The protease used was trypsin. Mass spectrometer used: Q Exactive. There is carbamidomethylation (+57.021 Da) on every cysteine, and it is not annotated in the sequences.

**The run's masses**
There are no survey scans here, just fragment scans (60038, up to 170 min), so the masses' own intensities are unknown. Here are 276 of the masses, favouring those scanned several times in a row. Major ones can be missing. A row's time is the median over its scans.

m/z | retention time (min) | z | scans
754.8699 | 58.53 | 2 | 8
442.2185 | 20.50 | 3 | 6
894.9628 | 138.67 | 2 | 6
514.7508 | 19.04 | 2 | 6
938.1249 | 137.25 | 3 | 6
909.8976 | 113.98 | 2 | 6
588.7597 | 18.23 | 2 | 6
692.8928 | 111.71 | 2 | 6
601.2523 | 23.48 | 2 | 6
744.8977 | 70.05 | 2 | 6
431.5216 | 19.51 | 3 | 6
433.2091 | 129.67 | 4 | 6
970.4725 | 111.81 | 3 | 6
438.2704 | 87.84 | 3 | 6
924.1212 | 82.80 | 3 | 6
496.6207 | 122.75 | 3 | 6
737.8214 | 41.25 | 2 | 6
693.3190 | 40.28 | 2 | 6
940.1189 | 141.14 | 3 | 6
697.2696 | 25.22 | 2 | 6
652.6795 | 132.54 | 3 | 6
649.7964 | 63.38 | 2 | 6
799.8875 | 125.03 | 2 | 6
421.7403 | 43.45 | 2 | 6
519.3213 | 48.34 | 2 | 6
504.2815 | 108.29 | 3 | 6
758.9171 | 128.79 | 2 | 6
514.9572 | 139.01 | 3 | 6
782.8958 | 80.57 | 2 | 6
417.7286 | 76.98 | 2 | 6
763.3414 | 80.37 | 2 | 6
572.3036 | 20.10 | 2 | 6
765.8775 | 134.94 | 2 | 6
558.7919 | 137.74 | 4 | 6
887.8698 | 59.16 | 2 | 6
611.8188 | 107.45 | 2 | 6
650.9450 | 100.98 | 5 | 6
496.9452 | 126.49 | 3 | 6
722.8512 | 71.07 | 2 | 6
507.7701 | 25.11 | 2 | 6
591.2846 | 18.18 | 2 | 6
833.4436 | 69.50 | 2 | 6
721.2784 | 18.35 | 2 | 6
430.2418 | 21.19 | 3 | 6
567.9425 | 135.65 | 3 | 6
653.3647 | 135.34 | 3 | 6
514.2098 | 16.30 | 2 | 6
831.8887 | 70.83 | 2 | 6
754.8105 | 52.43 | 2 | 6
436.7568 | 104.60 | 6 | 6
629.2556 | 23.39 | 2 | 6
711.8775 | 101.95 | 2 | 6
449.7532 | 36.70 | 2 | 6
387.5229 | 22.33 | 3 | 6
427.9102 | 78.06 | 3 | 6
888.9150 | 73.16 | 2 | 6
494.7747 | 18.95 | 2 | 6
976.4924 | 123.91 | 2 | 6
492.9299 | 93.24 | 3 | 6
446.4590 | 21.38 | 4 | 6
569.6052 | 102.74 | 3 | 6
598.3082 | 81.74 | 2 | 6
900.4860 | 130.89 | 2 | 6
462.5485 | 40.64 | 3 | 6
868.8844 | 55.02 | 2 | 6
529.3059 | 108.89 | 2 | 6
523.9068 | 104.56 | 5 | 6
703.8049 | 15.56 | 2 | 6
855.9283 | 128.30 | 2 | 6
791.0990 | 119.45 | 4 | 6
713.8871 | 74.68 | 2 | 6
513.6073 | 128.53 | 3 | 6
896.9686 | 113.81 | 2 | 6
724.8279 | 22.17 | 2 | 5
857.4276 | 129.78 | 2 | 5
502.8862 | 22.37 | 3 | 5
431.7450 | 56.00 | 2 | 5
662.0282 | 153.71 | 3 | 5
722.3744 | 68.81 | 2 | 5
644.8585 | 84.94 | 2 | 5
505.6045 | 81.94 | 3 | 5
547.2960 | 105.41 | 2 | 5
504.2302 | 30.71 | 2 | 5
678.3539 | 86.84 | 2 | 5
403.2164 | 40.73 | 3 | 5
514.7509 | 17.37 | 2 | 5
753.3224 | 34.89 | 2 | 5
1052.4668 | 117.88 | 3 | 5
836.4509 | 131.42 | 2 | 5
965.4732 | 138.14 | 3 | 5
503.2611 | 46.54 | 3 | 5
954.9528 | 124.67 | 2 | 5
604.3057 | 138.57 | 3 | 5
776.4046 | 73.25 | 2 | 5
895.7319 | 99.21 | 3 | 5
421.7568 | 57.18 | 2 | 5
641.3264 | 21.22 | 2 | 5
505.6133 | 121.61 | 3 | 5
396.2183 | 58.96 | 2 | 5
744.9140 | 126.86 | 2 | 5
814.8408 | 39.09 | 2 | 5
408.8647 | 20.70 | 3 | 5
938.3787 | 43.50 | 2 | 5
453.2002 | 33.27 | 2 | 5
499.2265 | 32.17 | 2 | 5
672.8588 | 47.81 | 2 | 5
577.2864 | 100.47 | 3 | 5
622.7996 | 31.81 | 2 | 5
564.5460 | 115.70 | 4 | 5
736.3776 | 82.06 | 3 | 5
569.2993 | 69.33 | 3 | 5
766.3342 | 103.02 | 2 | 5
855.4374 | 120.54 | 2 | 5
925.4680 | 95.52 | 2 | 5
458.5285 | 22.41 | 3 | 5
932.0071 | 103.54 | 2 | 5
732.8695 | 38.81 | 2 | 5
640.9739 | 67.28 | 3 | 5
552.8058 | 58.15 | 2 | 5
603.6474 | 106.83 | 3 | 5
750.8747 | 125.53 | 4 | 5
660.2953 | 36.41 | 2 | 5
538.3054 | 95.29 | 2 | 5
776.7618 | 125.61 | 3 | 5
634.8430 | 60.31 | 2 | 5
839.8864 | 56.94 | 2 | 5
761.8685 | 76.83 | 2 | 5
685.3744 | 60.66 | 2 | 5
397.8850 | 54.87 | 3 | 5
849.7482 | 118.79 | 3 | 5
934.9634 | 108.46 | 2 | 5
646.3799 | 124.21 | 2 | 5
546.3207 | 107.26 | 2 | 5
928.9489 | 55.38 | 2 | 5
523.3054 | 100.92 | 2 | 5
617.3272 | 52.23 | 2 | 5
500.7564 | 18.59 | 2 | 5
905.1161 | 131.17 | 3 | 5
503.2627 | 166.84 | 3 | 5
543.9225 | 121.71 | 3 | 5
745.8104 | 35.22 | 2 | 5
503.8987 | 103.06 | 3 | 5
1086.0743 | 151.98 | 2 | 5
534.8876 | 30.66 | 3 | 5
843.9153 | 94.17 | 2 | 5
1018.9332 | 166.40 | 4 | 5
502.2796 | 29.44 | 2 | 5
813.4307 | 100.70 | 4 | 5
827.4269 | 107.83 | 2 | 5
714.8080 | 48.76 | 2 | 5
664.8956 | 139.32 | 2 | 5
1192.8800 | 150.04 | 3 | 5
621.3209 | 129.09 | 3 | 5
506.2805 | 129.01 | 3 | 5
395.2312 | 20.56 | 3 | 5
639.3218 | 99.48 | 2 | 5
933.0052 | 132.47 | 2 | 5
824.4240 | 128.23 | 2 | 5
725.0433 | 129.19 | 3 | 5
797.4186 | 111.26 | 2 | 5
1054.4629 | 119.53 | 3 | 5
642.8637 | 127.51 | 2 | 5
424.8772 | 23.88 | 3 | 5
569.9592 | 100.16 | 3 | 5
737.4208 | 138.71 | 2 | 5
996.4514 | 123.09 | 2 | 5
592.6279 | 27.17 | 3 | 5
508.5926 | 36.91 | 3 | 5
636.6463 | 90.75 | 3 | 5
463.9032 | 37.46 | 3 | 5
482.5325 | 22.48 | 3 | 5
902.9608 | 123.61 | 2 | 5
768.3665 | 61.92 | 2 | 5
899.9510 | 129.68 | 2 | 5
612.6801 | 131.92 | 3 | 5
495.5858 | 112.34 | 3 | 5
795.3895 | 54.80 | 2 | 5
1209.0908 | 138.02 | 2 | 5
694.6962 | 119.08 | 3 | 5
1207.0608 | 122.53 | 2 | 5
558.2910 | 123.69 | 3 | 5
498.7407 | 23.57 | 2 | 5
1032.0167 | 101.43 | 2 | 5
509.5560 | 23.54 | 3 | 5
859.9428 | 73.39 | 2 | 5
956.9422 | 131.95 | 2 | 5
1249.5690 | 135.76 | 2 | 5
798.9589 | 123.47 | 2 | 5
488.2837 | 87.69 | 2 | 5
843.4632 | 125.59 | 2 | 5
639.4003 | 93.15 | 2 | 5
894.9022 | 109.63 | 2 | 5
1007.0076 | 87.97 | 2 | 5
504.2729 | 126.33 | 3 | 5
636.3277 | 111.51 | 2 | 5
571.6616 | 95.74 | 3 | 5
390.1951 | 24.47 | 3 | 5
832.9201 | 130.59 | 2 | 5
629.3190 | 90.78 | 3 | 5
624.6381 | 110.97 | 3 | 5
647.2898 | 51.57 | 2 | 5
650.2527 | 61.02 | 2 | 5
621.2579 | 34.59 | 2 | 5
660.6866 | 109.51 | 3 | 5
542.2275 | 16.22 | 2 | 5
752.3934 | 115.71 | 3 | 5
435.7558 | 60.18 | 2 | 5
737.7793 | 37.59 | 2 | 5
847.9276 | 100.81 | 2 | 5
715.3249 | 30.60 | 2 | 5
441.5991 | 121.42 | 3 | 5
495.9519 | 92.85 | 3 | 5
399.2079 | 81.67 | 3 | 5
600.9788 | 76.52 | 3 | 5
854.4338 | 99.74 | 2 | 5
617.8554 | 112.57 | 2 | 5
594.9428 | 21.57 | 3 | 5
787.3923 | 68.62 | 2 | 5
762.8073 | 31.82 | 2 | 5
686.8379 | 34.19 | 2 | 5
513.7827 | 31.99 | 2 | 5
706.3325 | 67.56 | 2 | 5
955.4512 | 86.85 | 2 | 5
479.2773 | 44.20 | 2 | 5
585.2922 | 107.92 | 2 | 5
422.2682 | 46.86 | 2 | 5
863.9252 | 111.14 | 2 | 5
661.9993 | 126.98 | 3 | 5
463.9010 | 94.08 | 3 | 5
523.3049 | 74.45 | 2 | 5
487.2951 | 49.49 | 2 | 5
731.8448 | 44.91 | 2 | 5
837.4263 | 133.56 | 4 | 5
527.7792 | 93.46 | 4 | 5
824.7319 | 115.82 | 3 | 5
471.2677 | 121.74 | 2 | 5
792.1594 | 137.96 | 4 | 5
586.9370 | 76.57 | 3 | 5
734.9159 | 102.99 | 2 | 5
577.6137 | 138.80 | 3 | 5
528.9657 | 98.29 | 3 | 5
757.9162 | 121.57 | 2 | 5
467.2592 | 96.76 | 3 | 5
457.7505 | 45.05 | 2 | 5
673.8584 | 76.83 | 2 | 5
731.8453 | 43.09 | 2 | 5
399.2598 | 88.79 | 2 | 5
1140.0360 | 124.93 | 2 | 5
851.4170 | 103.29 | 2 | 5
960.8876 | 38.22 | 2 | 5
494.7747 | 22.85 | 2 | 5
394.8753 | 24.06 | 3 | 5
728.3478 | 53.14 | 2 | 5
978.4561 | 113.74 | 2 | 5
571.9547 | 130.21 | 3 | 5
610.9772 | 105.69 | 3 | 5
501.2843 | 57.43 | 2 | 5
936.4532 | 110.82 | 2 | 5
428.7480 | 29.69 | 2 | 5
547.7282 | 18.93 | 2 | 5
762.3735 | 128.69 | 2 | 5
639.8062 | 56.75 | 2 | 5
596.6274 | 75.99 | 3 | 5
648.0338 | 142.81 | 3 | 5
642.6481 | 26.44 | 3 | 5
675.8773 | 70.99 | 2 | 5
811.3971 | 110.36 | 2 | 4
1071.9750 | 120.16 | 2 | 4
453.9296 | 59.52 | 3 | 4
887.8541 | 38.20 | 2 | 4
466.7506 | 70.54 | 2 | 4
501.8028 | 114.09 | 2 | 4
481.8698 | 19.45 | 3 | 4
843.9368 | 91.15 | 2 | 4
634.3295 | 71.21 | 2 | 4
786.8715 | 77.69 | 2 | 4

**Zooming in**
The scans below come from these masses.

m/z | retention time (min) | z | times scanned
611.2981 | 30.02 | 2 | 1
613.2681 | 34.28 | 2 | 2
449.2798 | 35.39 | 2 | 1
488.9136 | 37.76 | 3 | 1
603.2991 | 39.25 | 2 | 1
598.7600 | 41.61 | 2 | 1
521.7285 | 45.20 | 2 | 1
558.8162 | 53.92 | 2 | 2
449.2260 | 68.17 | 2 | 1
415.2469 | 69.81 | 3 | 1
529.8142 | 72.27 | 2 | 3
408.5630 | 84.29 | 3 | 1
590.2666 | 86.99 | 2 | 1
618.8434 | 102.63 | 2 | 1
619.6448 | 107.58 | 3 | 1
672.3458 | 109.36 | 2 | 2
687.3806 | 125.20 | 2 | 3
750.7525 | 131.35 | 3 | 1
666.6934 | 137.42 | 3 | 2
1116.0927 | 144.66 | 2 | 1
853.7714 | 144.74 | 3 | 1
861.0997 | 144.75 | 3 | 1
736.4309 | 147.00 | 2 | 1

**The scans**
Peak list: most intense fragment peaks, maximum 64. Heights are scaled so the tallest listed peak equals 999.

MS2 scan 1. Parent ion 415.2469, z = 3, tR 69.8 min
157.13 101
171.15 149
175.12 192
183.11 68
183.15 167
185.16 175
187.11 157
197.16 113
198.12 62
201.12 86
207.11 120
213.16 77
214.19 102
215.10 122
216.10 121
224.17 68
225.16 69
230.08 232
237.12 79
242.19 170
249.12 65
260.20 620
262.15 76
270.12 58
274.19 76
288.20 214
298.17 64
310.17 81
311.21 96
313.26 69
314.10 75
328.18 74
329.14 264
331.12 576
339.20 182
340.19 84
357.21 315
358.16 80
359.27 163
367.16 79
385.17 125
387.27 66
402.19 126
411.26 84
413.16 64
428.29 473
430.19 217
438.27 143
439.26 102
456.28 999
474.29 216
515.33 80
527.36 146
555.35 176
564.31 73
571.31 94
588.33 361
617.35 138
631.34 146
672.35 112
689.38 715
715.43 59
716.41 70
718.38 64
Call: KLDVVTNDVLK (prob. 0.99)
Matched peaks: 183.11 -> int(VT-H2O), 185.16 -> int(VL-CO), 187.11 -> int(DV-CO), 201.12 -> int(VT), 213.16 -> int(VL), 214.19 -> a2, 215.10 -> int(DV), 216.10 -> int(TN), 224.17 -> b2-H2O, 225.16 -> b2-NH3, 230.08 -> int(ND), 242.19 -> b2, 260.20 -> y2, 328.18 -> int(LDV), 329.14 -> int(NDV), 331.12 -> int(TND), 339.20 -> b3-H2O, 340.19 -> b3-NH3, 357.21 -> b3, 359.27 -> y3, 428.29 -> a4, 430.19 -> int(VTND), 438.27 -> b4-H2O, 456.28 -> b4, 474.29 -> y4, 527.36 -> a5, 555.35 -> b5, 571.31 -> y5-NH3, 588.33 -> y5, 672.35 -> y6-NH3, 689.38 -> y6

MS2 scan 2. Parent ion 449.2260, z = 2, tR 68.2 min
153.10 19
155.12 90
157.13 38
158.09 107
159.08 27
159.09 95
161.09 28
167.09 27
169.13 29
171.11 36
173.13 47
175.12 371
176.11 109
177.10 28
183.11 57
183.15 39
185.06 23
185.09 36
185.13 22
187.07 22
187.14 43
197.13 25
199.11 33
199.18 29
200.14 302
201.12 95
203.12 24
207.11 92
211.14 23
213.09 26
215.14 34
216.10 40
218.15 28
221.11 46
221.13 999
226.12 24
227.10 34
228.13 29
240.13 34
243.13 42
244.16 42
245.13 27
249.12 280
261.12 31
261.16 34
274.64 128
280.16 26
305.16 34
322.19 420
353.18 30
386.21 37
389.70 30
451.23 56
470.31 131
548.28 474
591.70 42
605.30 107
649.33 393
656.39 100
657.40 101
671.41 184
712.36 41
Call: TFTPEFR (prob. 0.80) or other (prob. 0.20)
Matched peaks: 158.09 -> y1-NH3, 171.11 -> int(TP-CO), 175.12 -> y1, 199.11 -> int(TP), 221.13 -> a2, 227.10 -> int(PE), 249.12 -> b2, 274.64 -> y4++, 305.16 -> y2-NH3, 322.19 -> y2, 389.70 -> y6-H2O++, 451.23 -> y3, 548.28 -> y4, 649.33 -> y5

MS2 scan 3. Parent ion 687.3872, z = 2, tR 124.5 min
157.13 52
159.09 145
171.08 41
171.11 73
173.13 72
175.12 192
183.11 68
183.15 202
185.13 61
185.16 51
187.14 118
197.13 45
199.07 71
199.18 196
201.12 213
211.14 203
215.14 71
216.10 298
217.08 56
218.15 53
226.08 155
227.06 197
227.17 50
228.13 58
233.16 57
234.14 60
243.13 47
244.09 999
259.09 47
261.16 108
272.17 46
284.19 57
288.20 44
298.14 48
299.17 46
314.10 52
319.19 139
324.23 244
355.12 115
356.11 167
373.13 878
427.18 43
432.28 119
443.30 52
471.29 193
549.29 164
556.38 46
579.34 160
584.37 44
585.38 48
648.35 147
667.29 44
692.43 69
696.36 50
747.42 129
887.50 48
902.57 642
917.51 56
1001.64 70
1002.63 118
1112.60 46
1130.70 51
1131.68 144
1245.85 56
Call: NEEVPIIFLTAK (prob. 0.99)
Matched peaks: 183.15 -> int(PI-CO), 187.14 -> int(LT-CO), 197.13 -> int(VP), 199.18 -> int(II-CO), 201.12 -> y2-NH3, 211.14 -> int(PI), 215.14 -> int(LT), 216.10 -> a2, 218.15 -> y2, 226.08 -> b2-H2O, 227.06 -> b2-NH3, 227.17 -> int(II), 233.16 -> int(IF-CO), 244.09 -> b2, 259.09 -> int(EE), 261.16 -> int(IF), 319.19 -> y3, 324.23 -> int(PII), 355.12 -> b3-H2O, 356.11 -> b3-NH3, 373.13 -> b3, 432.28 -> y4, 471.29 -> int(PIIF), 579.34 -> y5, 584.37 -> int(PIIFL), 692.43 -> y6, 902.57 -> y8, 1001.64 -> y9

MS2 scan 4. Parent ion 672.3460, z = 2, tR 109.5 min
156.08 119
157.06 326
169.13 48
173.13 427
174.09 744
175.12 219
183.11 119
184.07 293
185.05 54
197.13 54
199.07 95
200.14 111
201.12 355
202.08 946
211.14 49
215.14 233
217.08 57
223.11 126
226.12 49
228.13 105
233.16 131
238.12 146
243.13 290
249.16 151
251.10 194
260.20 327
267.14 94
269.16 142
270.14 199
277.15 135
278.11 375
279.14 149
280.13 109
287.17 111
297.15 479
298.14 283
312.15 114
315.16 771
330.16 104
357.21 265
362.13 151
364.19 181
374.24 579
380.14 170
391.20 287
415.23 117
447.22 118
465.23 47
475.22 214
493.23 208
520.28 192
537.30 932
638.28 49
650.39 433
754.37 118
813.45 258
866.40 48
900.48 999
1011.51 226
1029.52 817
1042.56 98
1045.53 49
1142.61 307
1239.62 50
Call: NSIESYIYNIK (prob. 0.99)
Matched peaks: 173.13 -> int(SI-CO), 174.09 -> a2, 183.11 -> int(SI-H2O), 184.07 -> b2-H2O, 185.05 -> b2-NH3, 199.07 -> int(ES-H2O), 200.14 -> int(NI-CO), 201.12 -> int(SI), 202.08 -> b2, 215.14 -> int(IE-CO), 217.08 -> int(ES), 223.11 -> int(SY-CO), 228.13 -> int(NI), 243.13 -> int(IE), 249.16 -> int(YI-CO), 251.10 -> int(SY), 260.20 -> y2, 277.15 -> int(YI), 278.11 -> int(YN), 287.17 -> a3, 297.15 -> b3-H2O, 298.14 -> b3-NH3, 312.15 -> int(SIE-H2O), 315.16 -> b3, 330.16 -> int(SIE), 357.21 -> y3-NH3, 362.13 -> int(ESY-H2O), 364.19 -> int(SYI), 374.24 -> y3, 380.14 -> int(ESY), 391.20 -> int(IYN), 493.23 -> int(IESY), 520.28 -> y4-NH3, 537.30 -> y4, 650.39 -> y5, 813.45 -> y6, 900.48 -> y7, 1011.51 -> y8-H2O, 1029.52 -> y8, 1142.61 -> y9

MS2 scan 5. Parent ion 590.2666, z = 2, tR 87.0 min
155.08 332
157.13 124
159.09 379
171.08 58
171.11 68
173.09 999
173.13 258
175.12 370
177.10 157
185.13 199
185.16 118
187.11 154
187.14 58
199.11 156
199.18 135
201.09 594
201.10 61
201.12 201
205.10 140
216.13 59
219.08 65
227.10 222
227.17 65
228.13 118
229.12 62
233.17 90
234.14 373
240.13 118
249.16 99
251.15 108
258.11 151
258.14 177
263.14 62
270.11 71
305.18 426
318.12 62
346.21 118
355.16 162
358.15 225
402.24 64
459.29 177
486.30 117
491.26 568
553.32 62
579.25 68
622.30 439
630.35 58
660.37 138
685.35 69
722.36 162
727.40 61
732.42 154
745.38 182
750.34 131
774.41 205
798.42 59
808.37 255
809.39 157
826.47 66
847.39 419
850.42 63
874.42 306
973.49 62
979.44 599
Call: no peptide assigned

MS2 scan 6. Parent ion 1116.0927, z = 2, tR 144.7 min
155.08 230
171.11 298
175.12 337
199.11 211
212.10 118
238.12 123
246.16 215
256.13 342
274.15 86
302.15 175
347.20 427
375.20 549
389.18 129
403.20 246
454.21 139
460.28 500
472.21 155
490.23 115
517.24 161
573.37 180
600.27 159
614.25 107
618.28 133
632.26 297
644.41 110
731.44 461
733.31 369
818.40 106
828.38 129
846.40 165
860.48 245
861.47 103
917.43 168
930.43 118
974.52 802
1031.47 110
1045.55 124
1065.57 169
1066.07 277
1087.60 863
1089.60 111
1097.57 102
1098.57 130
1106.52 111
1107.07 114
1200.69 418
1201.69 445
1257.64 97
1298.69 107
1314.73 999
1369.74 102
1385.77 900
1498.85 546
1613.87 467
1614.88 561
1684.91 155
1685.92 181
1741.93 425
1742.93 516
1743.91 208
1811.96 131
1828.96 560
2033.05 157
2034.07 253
Call: TPGFSGADLANLLNESAILTAR (prob. 0.90)
Matched peaks: 155.08 -> int(PG), 171.11 -> a2, 175.12 -> y1, 199.11 -> b2, 238.12 -> b3-H2O, 246.16 -> y2, 256.13 -> b3, 302.15 -> int(PGF), 347.20 -> y3, 375.20 -> a4, 389.18 -> int(PGFS), 403.20 -> b4, 460.28 -> y4, 472.21 -> b5-H2O, 490.23 -> b5, 517.24 -> int(PGFSGA), 573.37 -> y5, 600.27 -> b7-H2O, 618.28 -> b7, 644.41 -> y6, 731.44 -> y7, 733.31 -> b8, 818.40 -> a9, 828.38 -> b9-H2O, 846.40 -> b9, 860.48 -> y8, 917.43 -> b10, 974.52 -> y9, 1031.47 -> b11, 1087.60 -> y10, 1107.07 -> parent-H2O++, 1200.69 -> y11, 1201.69 -> y11 iso1, 1257.64 -> b13, 1314.73 -> y12, 1385.77 -> y13, 1498.85 -> y14, 1613.87 -> y15, 1614.88 -> y15 iso1, 1684.91 -> y16, 1685.92 -> y16 iso1, 1741.93 -> y17, 1742.93 -> y17 iso1, 1828.96 -> y18, 2033.05 -> y20, 2034.07 -> y20 iso1

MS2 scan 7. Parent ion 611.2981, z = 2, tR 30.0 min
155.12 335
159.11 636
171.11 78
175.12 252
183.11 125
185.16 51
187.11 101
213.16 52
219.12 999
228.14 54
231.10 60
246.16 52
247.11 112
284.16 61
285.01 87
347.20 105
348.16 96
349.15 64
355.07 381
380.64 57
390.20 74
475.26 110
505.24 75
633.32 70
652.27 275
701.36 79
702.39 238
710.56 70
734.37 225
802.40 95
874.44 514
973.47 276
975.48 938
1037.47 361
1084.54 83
Call: M[+15.9949]VTGDNIQTAR (prob. 0.98)
Matched peaks: 175.12 -> y1, 183.11 -> b2-CH4SO, 219.12 -> a2, 228.14 -> int(NI), 246.16 -> y2, 247.11 -> b2, 284.16 -> b3-CH4SO, 347.20 -> y3, 348.16 -> b3, 475.26 -> y4, 702.39 -> y6, 874.44 -> y8, 975.48 -> y9

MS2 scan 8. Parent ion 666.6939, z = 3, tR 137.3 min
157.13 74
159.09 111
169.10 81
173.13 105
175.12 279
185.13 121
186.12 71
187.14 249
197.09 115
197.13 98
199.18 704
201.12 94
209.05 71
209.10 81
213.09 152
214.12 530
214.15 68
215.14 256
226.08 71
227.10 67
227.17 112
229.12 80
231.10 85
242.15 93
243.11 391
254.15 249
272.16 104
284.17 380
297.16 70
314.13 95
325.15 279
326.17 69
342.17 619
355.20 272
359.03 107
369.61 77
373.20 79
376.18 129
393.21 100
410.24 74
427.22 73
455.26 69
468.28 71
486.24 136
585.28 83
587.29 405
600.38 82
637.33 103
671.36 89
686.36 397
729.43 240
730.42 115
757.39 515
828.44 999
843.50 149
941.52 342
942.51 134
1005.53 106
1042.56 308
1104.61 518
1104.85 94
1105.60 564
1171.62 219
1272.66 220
Call: VNQIGTLTETIAAVTMAHK (prob. 0.99)
Matched peaks: 157.13 -> int(IA-CO), 173.13 -> int(VT-CO), 185.13 -> int(IA), 186.12 -> a2, 187.14 -> int(TL-CO), 197.09 -> b2-NH3, 197.13 -> int(TL-H2O), 201.12 -> int(VT), 209.10 -> int(AH), 213.09 -> int(TE-H2O), 214.12 -> b2, 214.15 -> int(QI-CO), 215.14 -> int(TL), 231.10 -> int(TE), 242.15 -> int(QI), 243.11 -> int(NQ), 254.15 -> int(IGT-H2O), 272.16 -> int(IGT), 284.17 -> y2, 325.15 -> b3-NH3, 342.17 -> b3, 355.20 -> y3, 373.20 -> int(GTLT), 455.26 -> b4, 486.24 -> y4, 587.29 -> y5, 686.36 -> y6, 757.39 -> y7, 828.44 -> y8, 941.52 -> y9, 1042.56 -> y10, 1171.62 -> y11, 1272.66 -> y12

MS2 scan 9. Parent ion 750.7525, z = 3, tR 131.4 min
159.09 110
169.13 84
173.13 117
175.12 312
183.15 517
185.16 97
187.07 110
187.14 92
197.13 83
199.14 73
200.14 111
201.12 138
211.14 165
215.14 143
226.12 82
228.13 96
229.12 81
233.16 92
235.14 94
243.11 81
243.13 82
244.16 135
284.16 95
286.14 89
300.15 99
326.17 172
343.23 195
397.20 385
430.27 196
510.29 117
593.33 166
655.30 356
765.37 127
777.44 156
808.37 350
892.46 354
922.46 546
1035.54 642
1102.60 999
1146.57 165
Call: NKPEDAPIGLIPIDAIYSPVK (prob. 0.90)
Matched peaks: 169.13 -> int(PV-CO), 183.15 -> int(PI-CO), 187.07 -> int(DA), 197.13 -> int(PV), 201.12 -> int(ID-CO), 211.14 -> int(PI), 226.12 -> b2-NH3, 229.12 -> int(ID), 284.16 -> int(SPV), 300.15 -> int(IDA), 326.17 -> int(PID), 343.23 -> y3, 397.20 -> int(DAPI), 430.27 -> y4, 510.29 -> int(PIDAI), 593.33 -> y5, 655.30 -> b6, 777.44 -> y7, 892.46 -> y8, 922.46 -> b9, 1035.54 -> b10, 1102.60 -> y10

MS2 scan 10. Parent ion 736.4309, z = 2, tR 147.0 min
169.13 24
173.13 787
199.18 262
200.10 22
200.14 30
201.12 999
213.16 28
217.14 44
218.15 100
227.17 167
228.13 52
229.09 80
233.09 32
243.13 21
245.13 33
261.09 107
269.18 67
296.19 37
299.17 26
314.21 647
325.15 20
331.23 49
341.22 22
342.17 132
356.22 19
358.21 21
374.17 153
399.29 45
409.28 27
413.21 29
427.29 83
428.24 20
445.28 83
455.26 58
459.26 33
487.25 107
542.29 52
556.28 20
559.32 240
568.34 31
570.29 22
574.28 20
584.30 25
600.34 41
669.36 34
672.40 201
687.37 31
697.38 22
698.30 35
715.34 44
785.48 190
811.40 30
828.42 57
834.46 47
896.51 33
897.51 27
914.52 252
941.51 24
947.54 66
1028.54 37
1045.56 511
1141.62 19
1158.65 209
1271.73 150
Call: TVLIMELINNIAK (prob. 0.99)
Matched peaks: 173.13 -> a2, 199.18 -> int(LI-CO), 200.14 -> y2-H2O, 201.12 -> b2, 213.16 -> int(VL), 217.14 -> int(IM-CO), 218.15 -> y2, 227.17 -> int(LI), 228.13 -> int(IN), 229.09 -> int(NN), 233.09 -> int(ME-CO), 243.13 -> int(EL), 245.13 -> int(IM), 261.09 -> int(ME), 296.19 -> b3-H2O, 299.17 -> int(NIA), 314.21 -> b3, 331.23 -> y3, 341.22 -> int(LIN), 342.17 -> int(INN), 356.22 -> int(ELI), 358.21 -> int(LIM), 374.17 -> int(IME), 399.29 -> a4, 409.28 -> b4-H2O, 413.21 -> int(NNIA), 427.29 -> b4, 428.24 -> y4-NH3, 445.28 -> y4, 455.26 -> int(LINN), 487.25 -> int(LIME), 542.29 -> y5-NH3, 559.32 -> y5, 669.36 -> b6-H2O, 672.40 -> y6, 687.37 -> b6, 785.48 -> y7, 896.51 -> y8-H2O, 897.51 -> y8-NH3, 914.52 -> y8, 1028.54 -> y9-NH3, 1045.56 -> y9, 1141.62 -> b10, 1158.65 -> y10, 1271.73 -> y11

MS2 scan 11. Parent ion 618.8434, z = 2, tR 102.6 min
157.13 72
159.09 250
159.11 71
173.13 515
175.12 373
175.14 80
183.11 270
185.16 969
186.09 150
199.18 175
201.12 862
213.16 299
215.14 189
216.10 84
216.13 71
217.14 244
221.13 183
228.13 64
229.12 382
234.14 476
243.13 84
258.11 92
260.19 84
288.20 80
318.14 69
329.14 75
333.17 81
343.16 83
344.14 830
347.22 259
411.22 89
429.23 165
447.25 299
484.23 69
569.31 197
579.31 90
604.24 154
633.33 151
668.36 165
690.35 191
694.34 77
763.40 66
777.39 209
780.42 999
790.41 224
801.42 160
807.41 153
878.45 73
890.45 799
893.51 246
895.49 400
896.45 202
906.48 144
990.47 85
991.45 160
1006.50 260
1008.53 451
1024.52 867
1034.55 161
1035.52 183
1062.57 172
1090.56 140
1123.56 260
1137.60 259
Call: VLENLALDLSK with a sodium ion in place of a proton (+21.982 Da) (unlocalised) (prob. 0.90)
Matched peaks: 185.16 -> a2, 213.16 -> b2, 216.13 -> y2-H2O, 234.14 -> y2, 347.22 -> y3, 484.23 -> y4, 569.31 -> y10++, 579.31 -> y5-H2O, 668.36 -> y6, 878.45 -> y8-NH3, 890.45 -> b8, 895.49 -> y8, 1006.50 -> y9-H2O, 1024.52 -> y9, 1062.57 -> a10, 1090.56 -> b10, 1137.60 -> y10

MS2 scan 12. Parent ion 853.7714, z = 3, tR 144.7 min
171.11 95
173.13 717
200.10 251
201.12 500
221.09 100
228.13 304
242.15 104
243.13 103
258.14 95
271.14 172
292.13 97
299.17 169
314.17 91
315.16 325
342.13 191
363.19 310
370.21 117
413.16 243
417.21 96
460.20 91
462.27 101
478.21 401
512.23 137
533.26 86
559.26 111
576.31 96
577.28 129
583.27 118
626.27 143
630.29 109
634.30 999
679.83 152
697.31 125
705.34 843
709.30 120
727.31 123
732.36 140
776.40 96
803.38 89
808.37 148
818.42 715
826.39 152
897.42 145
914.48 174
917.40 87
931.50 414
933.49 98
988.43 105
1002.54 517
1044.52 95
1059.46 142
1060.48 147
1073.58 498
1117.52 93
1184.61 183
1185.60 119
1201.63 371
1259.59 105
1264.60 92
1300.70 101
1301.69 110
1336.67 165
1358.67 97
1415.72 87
Call: SINPDEAVAYGAAVQAAILAGVDSEK (prob. 0.99)
Matched peaks: 171.11 -> int(AV), 173.13 -> a2, 200.10 -> int(QA), 201.12 -> b2, 221.09 -> int(YG), 228.13 -> int(IN), 242.15 -> int(AVA), 258.14 -> y2-H2O, 271.14 -> int(QAA), 292.13 -> int(AYG), 299.17 -> int(AVQ), 315.16 -> b3, 342.13 -> int(PDE), 363.19 -> y3, 370.21 -> int(AAVQ), 413.16 -> int(PDEA), 460.20 -> y4-H2O, 478.21 -> y4, 512.23 -> int(PDEAV), 577.28 -> y5, 583.27 -> int(PDEAVA), 634.30 -> y6, 705.34 -> y7, 709.30 -> b7-H2O, 808.37 -> b8-H2O, 818.42 -> y8, 826.39 -> b8, 897.42 -> b9, 914.48 -> y9-NH3, 931.50 -> y9, 1002.54 -> y10, 1060.48 -> b10, 1073.58 -> y11, 1117.52 -> b11, 1184.61 -> y12-NH3, 1201.63 -> y12, 1259.59 -> b13, 1300.70 -> y13

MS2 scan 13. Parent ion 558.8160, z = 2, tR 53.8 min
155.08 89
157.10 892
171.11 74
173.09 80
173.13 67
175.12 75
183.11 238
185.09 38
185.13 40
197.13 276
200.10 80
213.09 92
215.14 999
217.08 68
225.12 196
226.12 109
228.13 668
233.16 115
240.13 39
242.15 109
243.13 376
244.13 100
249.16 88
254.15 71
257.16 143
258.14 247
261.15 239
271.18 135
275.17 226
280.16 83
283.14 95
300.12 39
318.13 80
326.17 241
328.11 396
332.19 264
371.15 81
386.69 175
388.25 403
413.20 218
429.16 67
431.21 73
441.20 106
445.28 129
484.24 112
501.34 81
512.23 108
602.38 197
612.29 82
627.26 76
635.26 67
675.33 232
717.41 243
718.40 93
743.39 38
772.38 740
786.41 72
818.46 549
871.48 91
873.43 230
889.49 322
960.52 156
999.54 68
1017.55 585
Call: no peptide assigned

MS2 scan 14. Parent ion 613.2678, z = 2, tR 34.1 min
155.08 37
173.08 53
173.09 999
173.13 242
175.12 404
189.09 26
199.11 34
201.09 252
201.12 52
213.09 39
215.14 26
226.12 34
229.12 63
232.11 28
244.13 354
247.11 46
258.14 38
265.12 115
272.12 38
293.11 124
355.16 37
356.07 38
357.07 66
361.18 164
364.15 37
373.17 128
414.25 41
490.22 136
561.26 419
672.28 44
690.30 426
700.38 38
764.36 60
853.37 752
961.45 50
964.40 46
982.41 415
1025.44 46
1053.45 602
Call: TAAEYEAEADR (prob. 0.99)
Matched peaks: 155.08 -> b2-H2O, 173.09 -> b2, 175.12 -> y1, 201.09 -> int(AE), 226.12 -> b3-H2O, 244.13 -> b3, 265.12 -> int(EY-CO), 272.12 -> int(AAE), 293.11 -> int(EY), 355.16 -> b4-H2O, 361.18 -> y3, 364.15 -> int(AEY), 373.17 -> b4, 490.22 -> y4, 561.26 -> y5, 690.30 -> y6, 853.37 -> y7, 964.40 -> y8-H2O, 982.41 -> y8, 1053.45 -> y9

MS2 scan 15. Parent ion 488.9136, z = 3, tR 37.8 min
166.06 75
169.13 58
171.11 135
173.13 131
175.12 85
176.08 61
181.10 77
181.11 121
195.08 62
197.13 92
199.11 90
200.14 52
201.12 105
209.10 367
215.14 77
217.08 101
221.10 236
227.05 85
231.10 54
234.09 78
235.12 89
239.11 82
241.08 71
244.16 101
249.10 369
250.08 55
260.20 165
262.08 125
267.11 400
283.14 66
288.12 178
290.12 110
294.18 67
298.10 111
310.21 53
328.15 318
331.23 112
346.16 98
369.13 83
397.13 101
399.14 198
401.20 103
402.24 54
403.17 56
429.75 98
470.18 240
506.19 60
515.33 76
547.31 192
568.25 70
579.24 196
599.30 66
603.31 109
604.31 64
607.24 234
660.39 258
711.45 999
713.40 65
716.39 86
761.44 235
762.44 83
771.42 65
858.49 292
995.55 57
Call: TCHAHPTLSEAIK (prob. 0.99)
Matched peaks: 234.09 -> a2, 260.20 -> y2, 262.08 -> b2, 288.12 -> int(SEA), 331.23 -> y3, 346.16 -> int(HAH), 369.13 -> int(CHA), 399.14 -> b3, 401.20 -> int(LSEA), 403.17 -> b7++, 429.75 -> y8++, 470.18 -> b4, 506.19 -> int(CHAH), 547.31 -> y5, 579.24 -> a5, 599.30 -> int(PTLSEA), 607.24 -> b5, 660.39 -> y6, 761.44 -> y7, 858.49 -> y8, 995.55 -> y9

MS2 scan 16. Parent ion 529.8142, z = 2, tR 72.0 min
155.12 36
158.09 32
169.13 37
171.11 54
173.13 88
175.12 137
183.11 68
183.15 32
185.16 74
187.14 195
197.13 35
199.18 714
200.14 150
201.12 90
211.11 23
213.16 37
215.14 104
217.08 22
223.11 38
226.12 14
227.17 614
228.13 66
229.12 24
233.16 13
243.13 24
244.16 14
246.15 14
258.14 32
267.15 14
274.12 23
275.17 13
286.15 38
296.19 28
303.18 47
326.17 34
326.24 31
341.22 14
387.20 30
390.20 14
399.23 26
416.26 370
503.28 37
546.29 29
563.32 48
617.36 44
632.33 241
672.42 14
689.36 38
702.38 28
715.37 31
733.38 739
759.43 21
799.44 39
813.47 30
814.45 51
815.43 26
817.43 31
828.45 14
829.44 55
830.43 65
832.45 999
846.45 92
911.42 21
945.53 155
Call: ILVTTDLGAR (prob. 0.98)
Matched peaks: 158.09 -> y1-NH3, 171.11 -> int(LG), 173.13 -> int(VT-CO), 175.12 -> y1, 183.11 -> int(VT-H2O), 185.16 -> int(LV-CO), 199.18 -> a2, 201.12 -> int(VT), 213.16 -> int(LV), 217.08 -> int(TD), 227.17 -> b2, 229.12 -> int(DL), 246.15 -> y2, 286.15 -> y3-NH3, 303.18 -> y3, 326.24 -> b3, 399.23 -> y4-NH3, 416.26 -> y4, 632.33 -> y6, 715.37 -> y7-H2O, 733.38 -> y7, 813.47 -> b8, 832.45 -> y8, 945.53 -> y9

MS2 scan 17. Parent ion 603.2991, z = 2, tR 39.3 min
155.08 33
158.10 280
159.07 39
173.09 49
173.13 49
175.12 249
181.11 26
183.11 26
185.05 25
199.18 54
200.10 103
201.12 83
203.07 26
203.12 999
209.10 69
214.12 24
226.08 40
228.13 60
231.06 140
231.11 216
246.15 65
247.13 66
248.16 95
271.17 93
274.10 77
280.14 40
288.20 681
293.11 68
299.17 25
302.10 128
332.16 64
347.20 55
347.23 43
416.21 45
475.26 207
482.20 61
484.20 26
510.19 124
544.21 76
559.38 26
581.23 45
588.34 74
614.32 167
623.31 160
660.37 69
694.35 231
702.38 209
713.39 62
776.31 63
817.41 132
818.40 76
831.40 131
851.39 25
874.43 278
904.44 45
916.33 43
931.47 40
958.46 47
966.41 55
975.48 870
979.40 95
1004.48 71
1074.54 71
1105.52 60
Compared with scan 7, the neutral mass is about 16.00 Da lighter. Recurring here: scan 7's y1, y2, y3, y4, y6, y8 and y9. Shifted by that mass: scan 7's b2 to 231.11, b3 to 332.16.
Call: MVTGDNIQTAR (prob. 0.98)
Matched peaks: 155.08 -> int(TA-H2O), 159.07 -> int(TG), 173.09 -> int(TA), 173.13 -> int(VT-CO), 175.12 -> y1, 183.11 -> int(VT-H2O), 201.12 -> int(VT), 203.12 -> a2, 228.13 -> int(NI), 231.11 -> b2, 246.15 -> y2, 274.10 -> int(TGD), 332.16 -> b3, 347.20 -> y3, 475.26 -> y4, 588.34 -> y5, 702.38 -> y6, 817.41 -> y7, 874.43 -> y8, 975.48 -> y9, 1074.54 -> y10

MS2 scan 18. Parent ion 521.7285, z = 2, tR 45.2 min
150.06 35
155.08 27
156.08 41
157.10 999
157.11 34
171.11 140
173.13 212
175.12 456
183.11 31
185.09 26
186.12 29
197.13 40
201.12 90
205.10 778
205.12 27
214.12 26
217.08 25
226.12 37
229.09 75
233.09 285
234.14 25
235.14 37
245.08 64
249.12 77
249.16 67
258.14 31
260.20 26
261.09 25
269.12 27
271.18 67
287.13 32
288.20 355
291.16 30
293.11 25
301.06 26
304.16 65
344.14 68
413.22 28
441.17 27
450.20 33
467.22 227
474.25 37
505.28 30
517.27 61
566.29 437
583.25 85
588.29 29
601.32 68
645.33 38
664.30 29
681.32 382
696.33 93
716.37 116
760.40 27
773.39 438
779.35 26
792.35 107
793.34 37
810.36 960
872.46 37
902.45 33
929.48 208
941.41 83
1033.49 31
Call: TMEDVYER (prob. 0.99)
Matched peaks: 157.11 -> y1-H2O, 175.12 -> y1, 205.10 -> a2, 217.08 -> int(ED-CO), 233.09 -> b2, 245.08 -> int(ED), 261.09 -> int(ME), 287.13 -> y2-NH3, 293.11 -> int(YE), 304.16 -> y2, 344.14 -> int(EDV), 450.20 -> y3-NH3, 467.22 -> y3, 566.29 -> y4, 681.32 -> y5, 792.35 -> y6-H2O, 810.36 -> y6, 941.41 -> y7

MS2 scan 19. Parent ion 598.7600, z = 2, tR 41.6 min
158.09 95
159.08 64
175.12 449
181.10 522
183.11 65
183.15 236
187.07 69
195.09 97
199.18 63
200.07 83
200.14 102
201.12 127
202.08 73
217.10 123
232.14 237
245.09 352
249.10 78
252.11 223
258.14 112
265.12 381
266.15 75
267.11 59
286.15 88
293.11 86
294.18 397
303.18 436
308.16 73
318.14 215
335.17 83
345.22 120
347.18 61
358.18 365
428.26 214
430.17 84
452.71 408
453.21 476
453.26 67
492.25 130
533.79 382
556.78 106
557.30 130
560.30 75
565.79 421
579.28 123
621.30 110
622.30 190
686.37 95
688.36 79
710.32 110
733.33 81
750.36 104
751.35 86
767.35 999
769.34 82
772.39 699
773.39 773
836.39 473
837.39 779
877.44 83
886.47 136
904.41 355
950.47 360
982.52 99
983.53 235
Call: YEHGMFEQR (prob. 0.90)
Matched peaks: 158.09 -> y1-NH3, 175.12 -> y1, 265.12 -> a2, 286.15 -> y2-NH3, 293.11 -> b2, 303.18 -> y2, 430.17 -> b3, 452.71 -> y7++, 579.28 -> y4, 710.32 -> y5, 767.35 -> y6, 904.41 -> y7

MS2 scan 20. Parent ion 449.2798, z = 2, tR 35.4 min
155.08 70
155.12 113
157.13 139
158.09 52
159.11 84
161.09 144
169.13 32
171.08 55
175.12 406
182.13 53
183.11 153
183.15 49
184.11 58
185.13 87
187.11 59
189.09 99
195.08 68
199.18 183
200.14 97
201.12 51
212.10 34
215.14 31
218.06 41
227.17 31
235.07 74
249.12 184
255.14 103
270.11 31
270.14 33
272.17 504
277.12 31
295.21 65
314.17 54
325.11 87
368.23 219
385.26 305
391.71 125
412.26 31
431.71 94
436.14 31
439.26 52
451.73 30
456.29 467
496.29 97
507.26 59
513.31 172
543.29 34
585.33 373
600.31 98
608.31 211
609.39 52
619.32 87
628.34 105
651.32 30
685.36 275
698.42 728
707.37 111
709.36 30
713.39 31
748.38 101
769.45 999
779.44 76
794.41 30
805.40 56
Call: KALEAPLR (prob. 0.99)
Matched peaks: 157.13 -> int(AL-CO), 158.09 -> y1-NH3, 175.12 -> y1, 182.13 -> b2-H2O, 183.11 -> b2-NH3, 185.13 -> int(AL), 200.14 -> b2, 295.21 -> b3-H2O, 314.17 -> int(ALE), 368.23 -> y3-NH3, 385.26 -> y3, 439.26 -> y4-NH3, 456.29 -> y4, 585.33 -> y5, 698.42 -> y6, 769.45 -> y7

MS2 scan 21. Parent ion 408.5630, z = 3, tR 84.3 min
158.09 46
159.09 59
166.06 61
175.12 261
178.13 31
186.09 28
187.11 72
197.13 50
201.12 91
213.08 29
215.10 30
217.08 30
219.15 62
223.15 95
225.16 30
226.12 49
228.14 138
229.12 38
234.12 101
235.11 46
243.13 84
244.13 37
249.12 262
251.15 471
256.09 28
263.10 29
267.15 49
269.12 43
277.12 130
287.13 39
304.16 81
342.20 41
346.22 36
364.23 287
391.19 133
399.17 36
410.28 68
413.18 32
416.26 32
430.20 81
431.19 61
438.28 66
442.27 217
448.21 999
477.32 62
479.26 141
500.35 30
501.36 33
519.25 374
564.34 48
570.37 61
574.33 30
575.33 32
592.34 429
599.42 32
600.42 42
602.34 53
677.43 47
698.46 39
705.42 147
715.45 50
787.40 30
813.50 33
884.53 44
Call: LHLIDLAGSER (prob. 0.99)
Matched peaks: 158.09 -> y1-NH3, 175.12 -> y1, 201.12 -> int(ID-CO), 217.08 -> int(SE), 223.15 -> a2, 229.12 -> int(ID), 251.15 -> b2, 287.13 -> y2-NH3, 304.16 -> y2, 342.20 -> int(LID), 346.22 -> b3-H2O, 364.23 -> b3, 391.19 -> y3, 430.20 -> y4-H2O, 431.19 -> y4-NH3, 448.21 -> y4, 477.32 -> b4, 479.26 -> int(HLID), 519.25 -> y5, 564.34 -> a5, 574.33 -> b5-H2O, 592.34 -> b5, 677.43 -> a6, 705.42 -> b6

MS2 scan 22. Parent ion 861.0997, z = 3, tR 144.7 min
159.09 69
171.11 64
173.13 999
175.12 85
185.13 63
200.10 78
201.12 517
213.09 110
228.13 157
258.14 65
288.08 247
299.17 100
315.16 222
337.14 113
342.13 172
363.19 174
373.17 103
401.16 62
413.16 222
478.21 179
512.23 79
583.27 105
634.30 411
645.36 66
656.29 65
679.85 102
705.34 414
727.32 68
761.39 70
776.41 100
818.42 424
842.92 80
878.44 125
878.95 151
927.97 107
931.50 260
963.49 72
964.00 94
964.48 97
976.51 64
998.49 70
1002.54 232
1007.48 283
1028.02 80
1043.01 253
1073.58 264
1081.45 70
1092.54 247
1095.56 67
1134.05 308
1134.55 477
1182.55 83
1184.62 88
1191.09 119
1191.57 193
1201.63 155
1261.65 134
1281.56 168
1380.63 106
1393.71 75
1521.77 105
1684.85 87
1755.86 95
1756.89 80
Call: no peptide assigned

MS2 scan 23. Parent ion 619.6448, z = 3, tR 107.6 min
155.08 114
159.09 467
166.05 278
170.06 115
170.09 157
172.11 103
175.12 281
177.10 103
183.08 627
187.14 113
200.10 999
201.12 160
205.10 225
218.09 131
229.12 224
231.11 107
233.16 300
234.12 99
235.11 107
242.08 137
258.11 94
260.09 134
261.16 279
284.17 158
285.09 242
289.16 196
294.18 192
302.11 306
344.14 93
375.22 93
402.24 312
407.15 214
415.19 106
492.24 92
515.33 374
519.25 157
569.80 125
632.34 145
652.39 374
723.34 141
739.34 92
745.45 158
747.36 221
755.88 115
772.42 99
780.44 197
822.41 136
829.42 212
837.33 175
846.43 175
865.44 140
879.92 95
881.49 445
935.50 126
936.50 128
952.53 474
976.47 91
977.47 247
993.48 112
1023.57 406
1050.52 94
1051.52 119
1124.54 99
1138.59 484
Call: AQFGSDLDAATQHLLNR (prob. 0.99)
Matched peaks: 172.11 -> a2, 175.12 -> y1, 177.10 -> int(FG-CO), 183.08 -> b2-NH3, 200.10 -> b2, 201.12 -> int(DL-CO), 205.10 -> int(FG), 229.12 -> int(DL), 242.08 -> int(GSD-H2O), 258.11 -> int(DAA), 260.09 -> int(GSD), 289.16 -> y2, 344.14 -> int(DLD), 402.24 -> y3, 407.15 -> int(FGSD), 515.33 -> y4, 569.80 -> y10++, 652.39 -> y5, 747.36 -> y14-NH3++, 755.88 -> y14++, 780.44 -> y6, 829.42 -> y15++, 881.49 -> y7, 935.50 -> y8-NH3, 936.50 -> y8-NH3 iso1, 952.53 -> y8, 1023.57 -> y9, 1138.59 -> y10

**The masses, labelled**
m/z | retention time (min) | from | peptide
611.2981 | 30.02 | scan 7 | M[+15.9949]VTGDNIQTAR
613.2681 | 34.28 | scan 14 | TAAEYEAEADR
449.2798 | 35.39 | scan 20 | KALEAPLR
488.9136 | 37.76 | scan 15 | TCHAHPTLSEAIK
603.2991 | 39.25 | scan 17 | MVTGDNIQTAR
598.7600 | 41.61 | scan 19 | YEHGMFEQR
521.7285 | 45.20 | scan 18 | TMEDVYER
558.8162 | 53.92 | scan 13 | unassigned
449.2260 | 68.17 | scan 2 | TFTPEFR (uncertain)
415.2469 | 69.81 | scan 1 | KLDVVTNDVLK
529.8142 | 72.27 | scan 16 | ILVTTDLGAR
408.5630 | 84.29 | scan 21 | LHLIDLAGSER
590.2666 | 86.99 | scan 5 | unassigned
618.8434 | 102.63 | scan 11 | VLENLALDLSK with a sodium ion in place of a proton (+21.982 Da); the site is not settled
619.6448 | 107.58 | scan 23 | AQFGSDLDAATQHLLNR
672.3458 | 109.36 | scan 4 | NSIESYIYNIK
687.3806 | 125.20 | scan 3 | NEEVPIIFLTAK
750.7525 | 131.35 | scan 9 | NKPEDAPIGLIPIDAIYSPVK
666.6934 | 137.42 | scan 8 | VNQIGTLTETIAAVTMAHK
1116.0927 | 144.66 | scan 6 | TPGFSGADLANLLNESAILTAR
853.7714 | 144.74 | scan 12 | SINPDEAVAYGAAVQAAILAGVDSEK
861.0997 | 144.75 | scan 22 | unassigned
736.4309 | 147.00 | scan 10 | TVLIMELINNIAK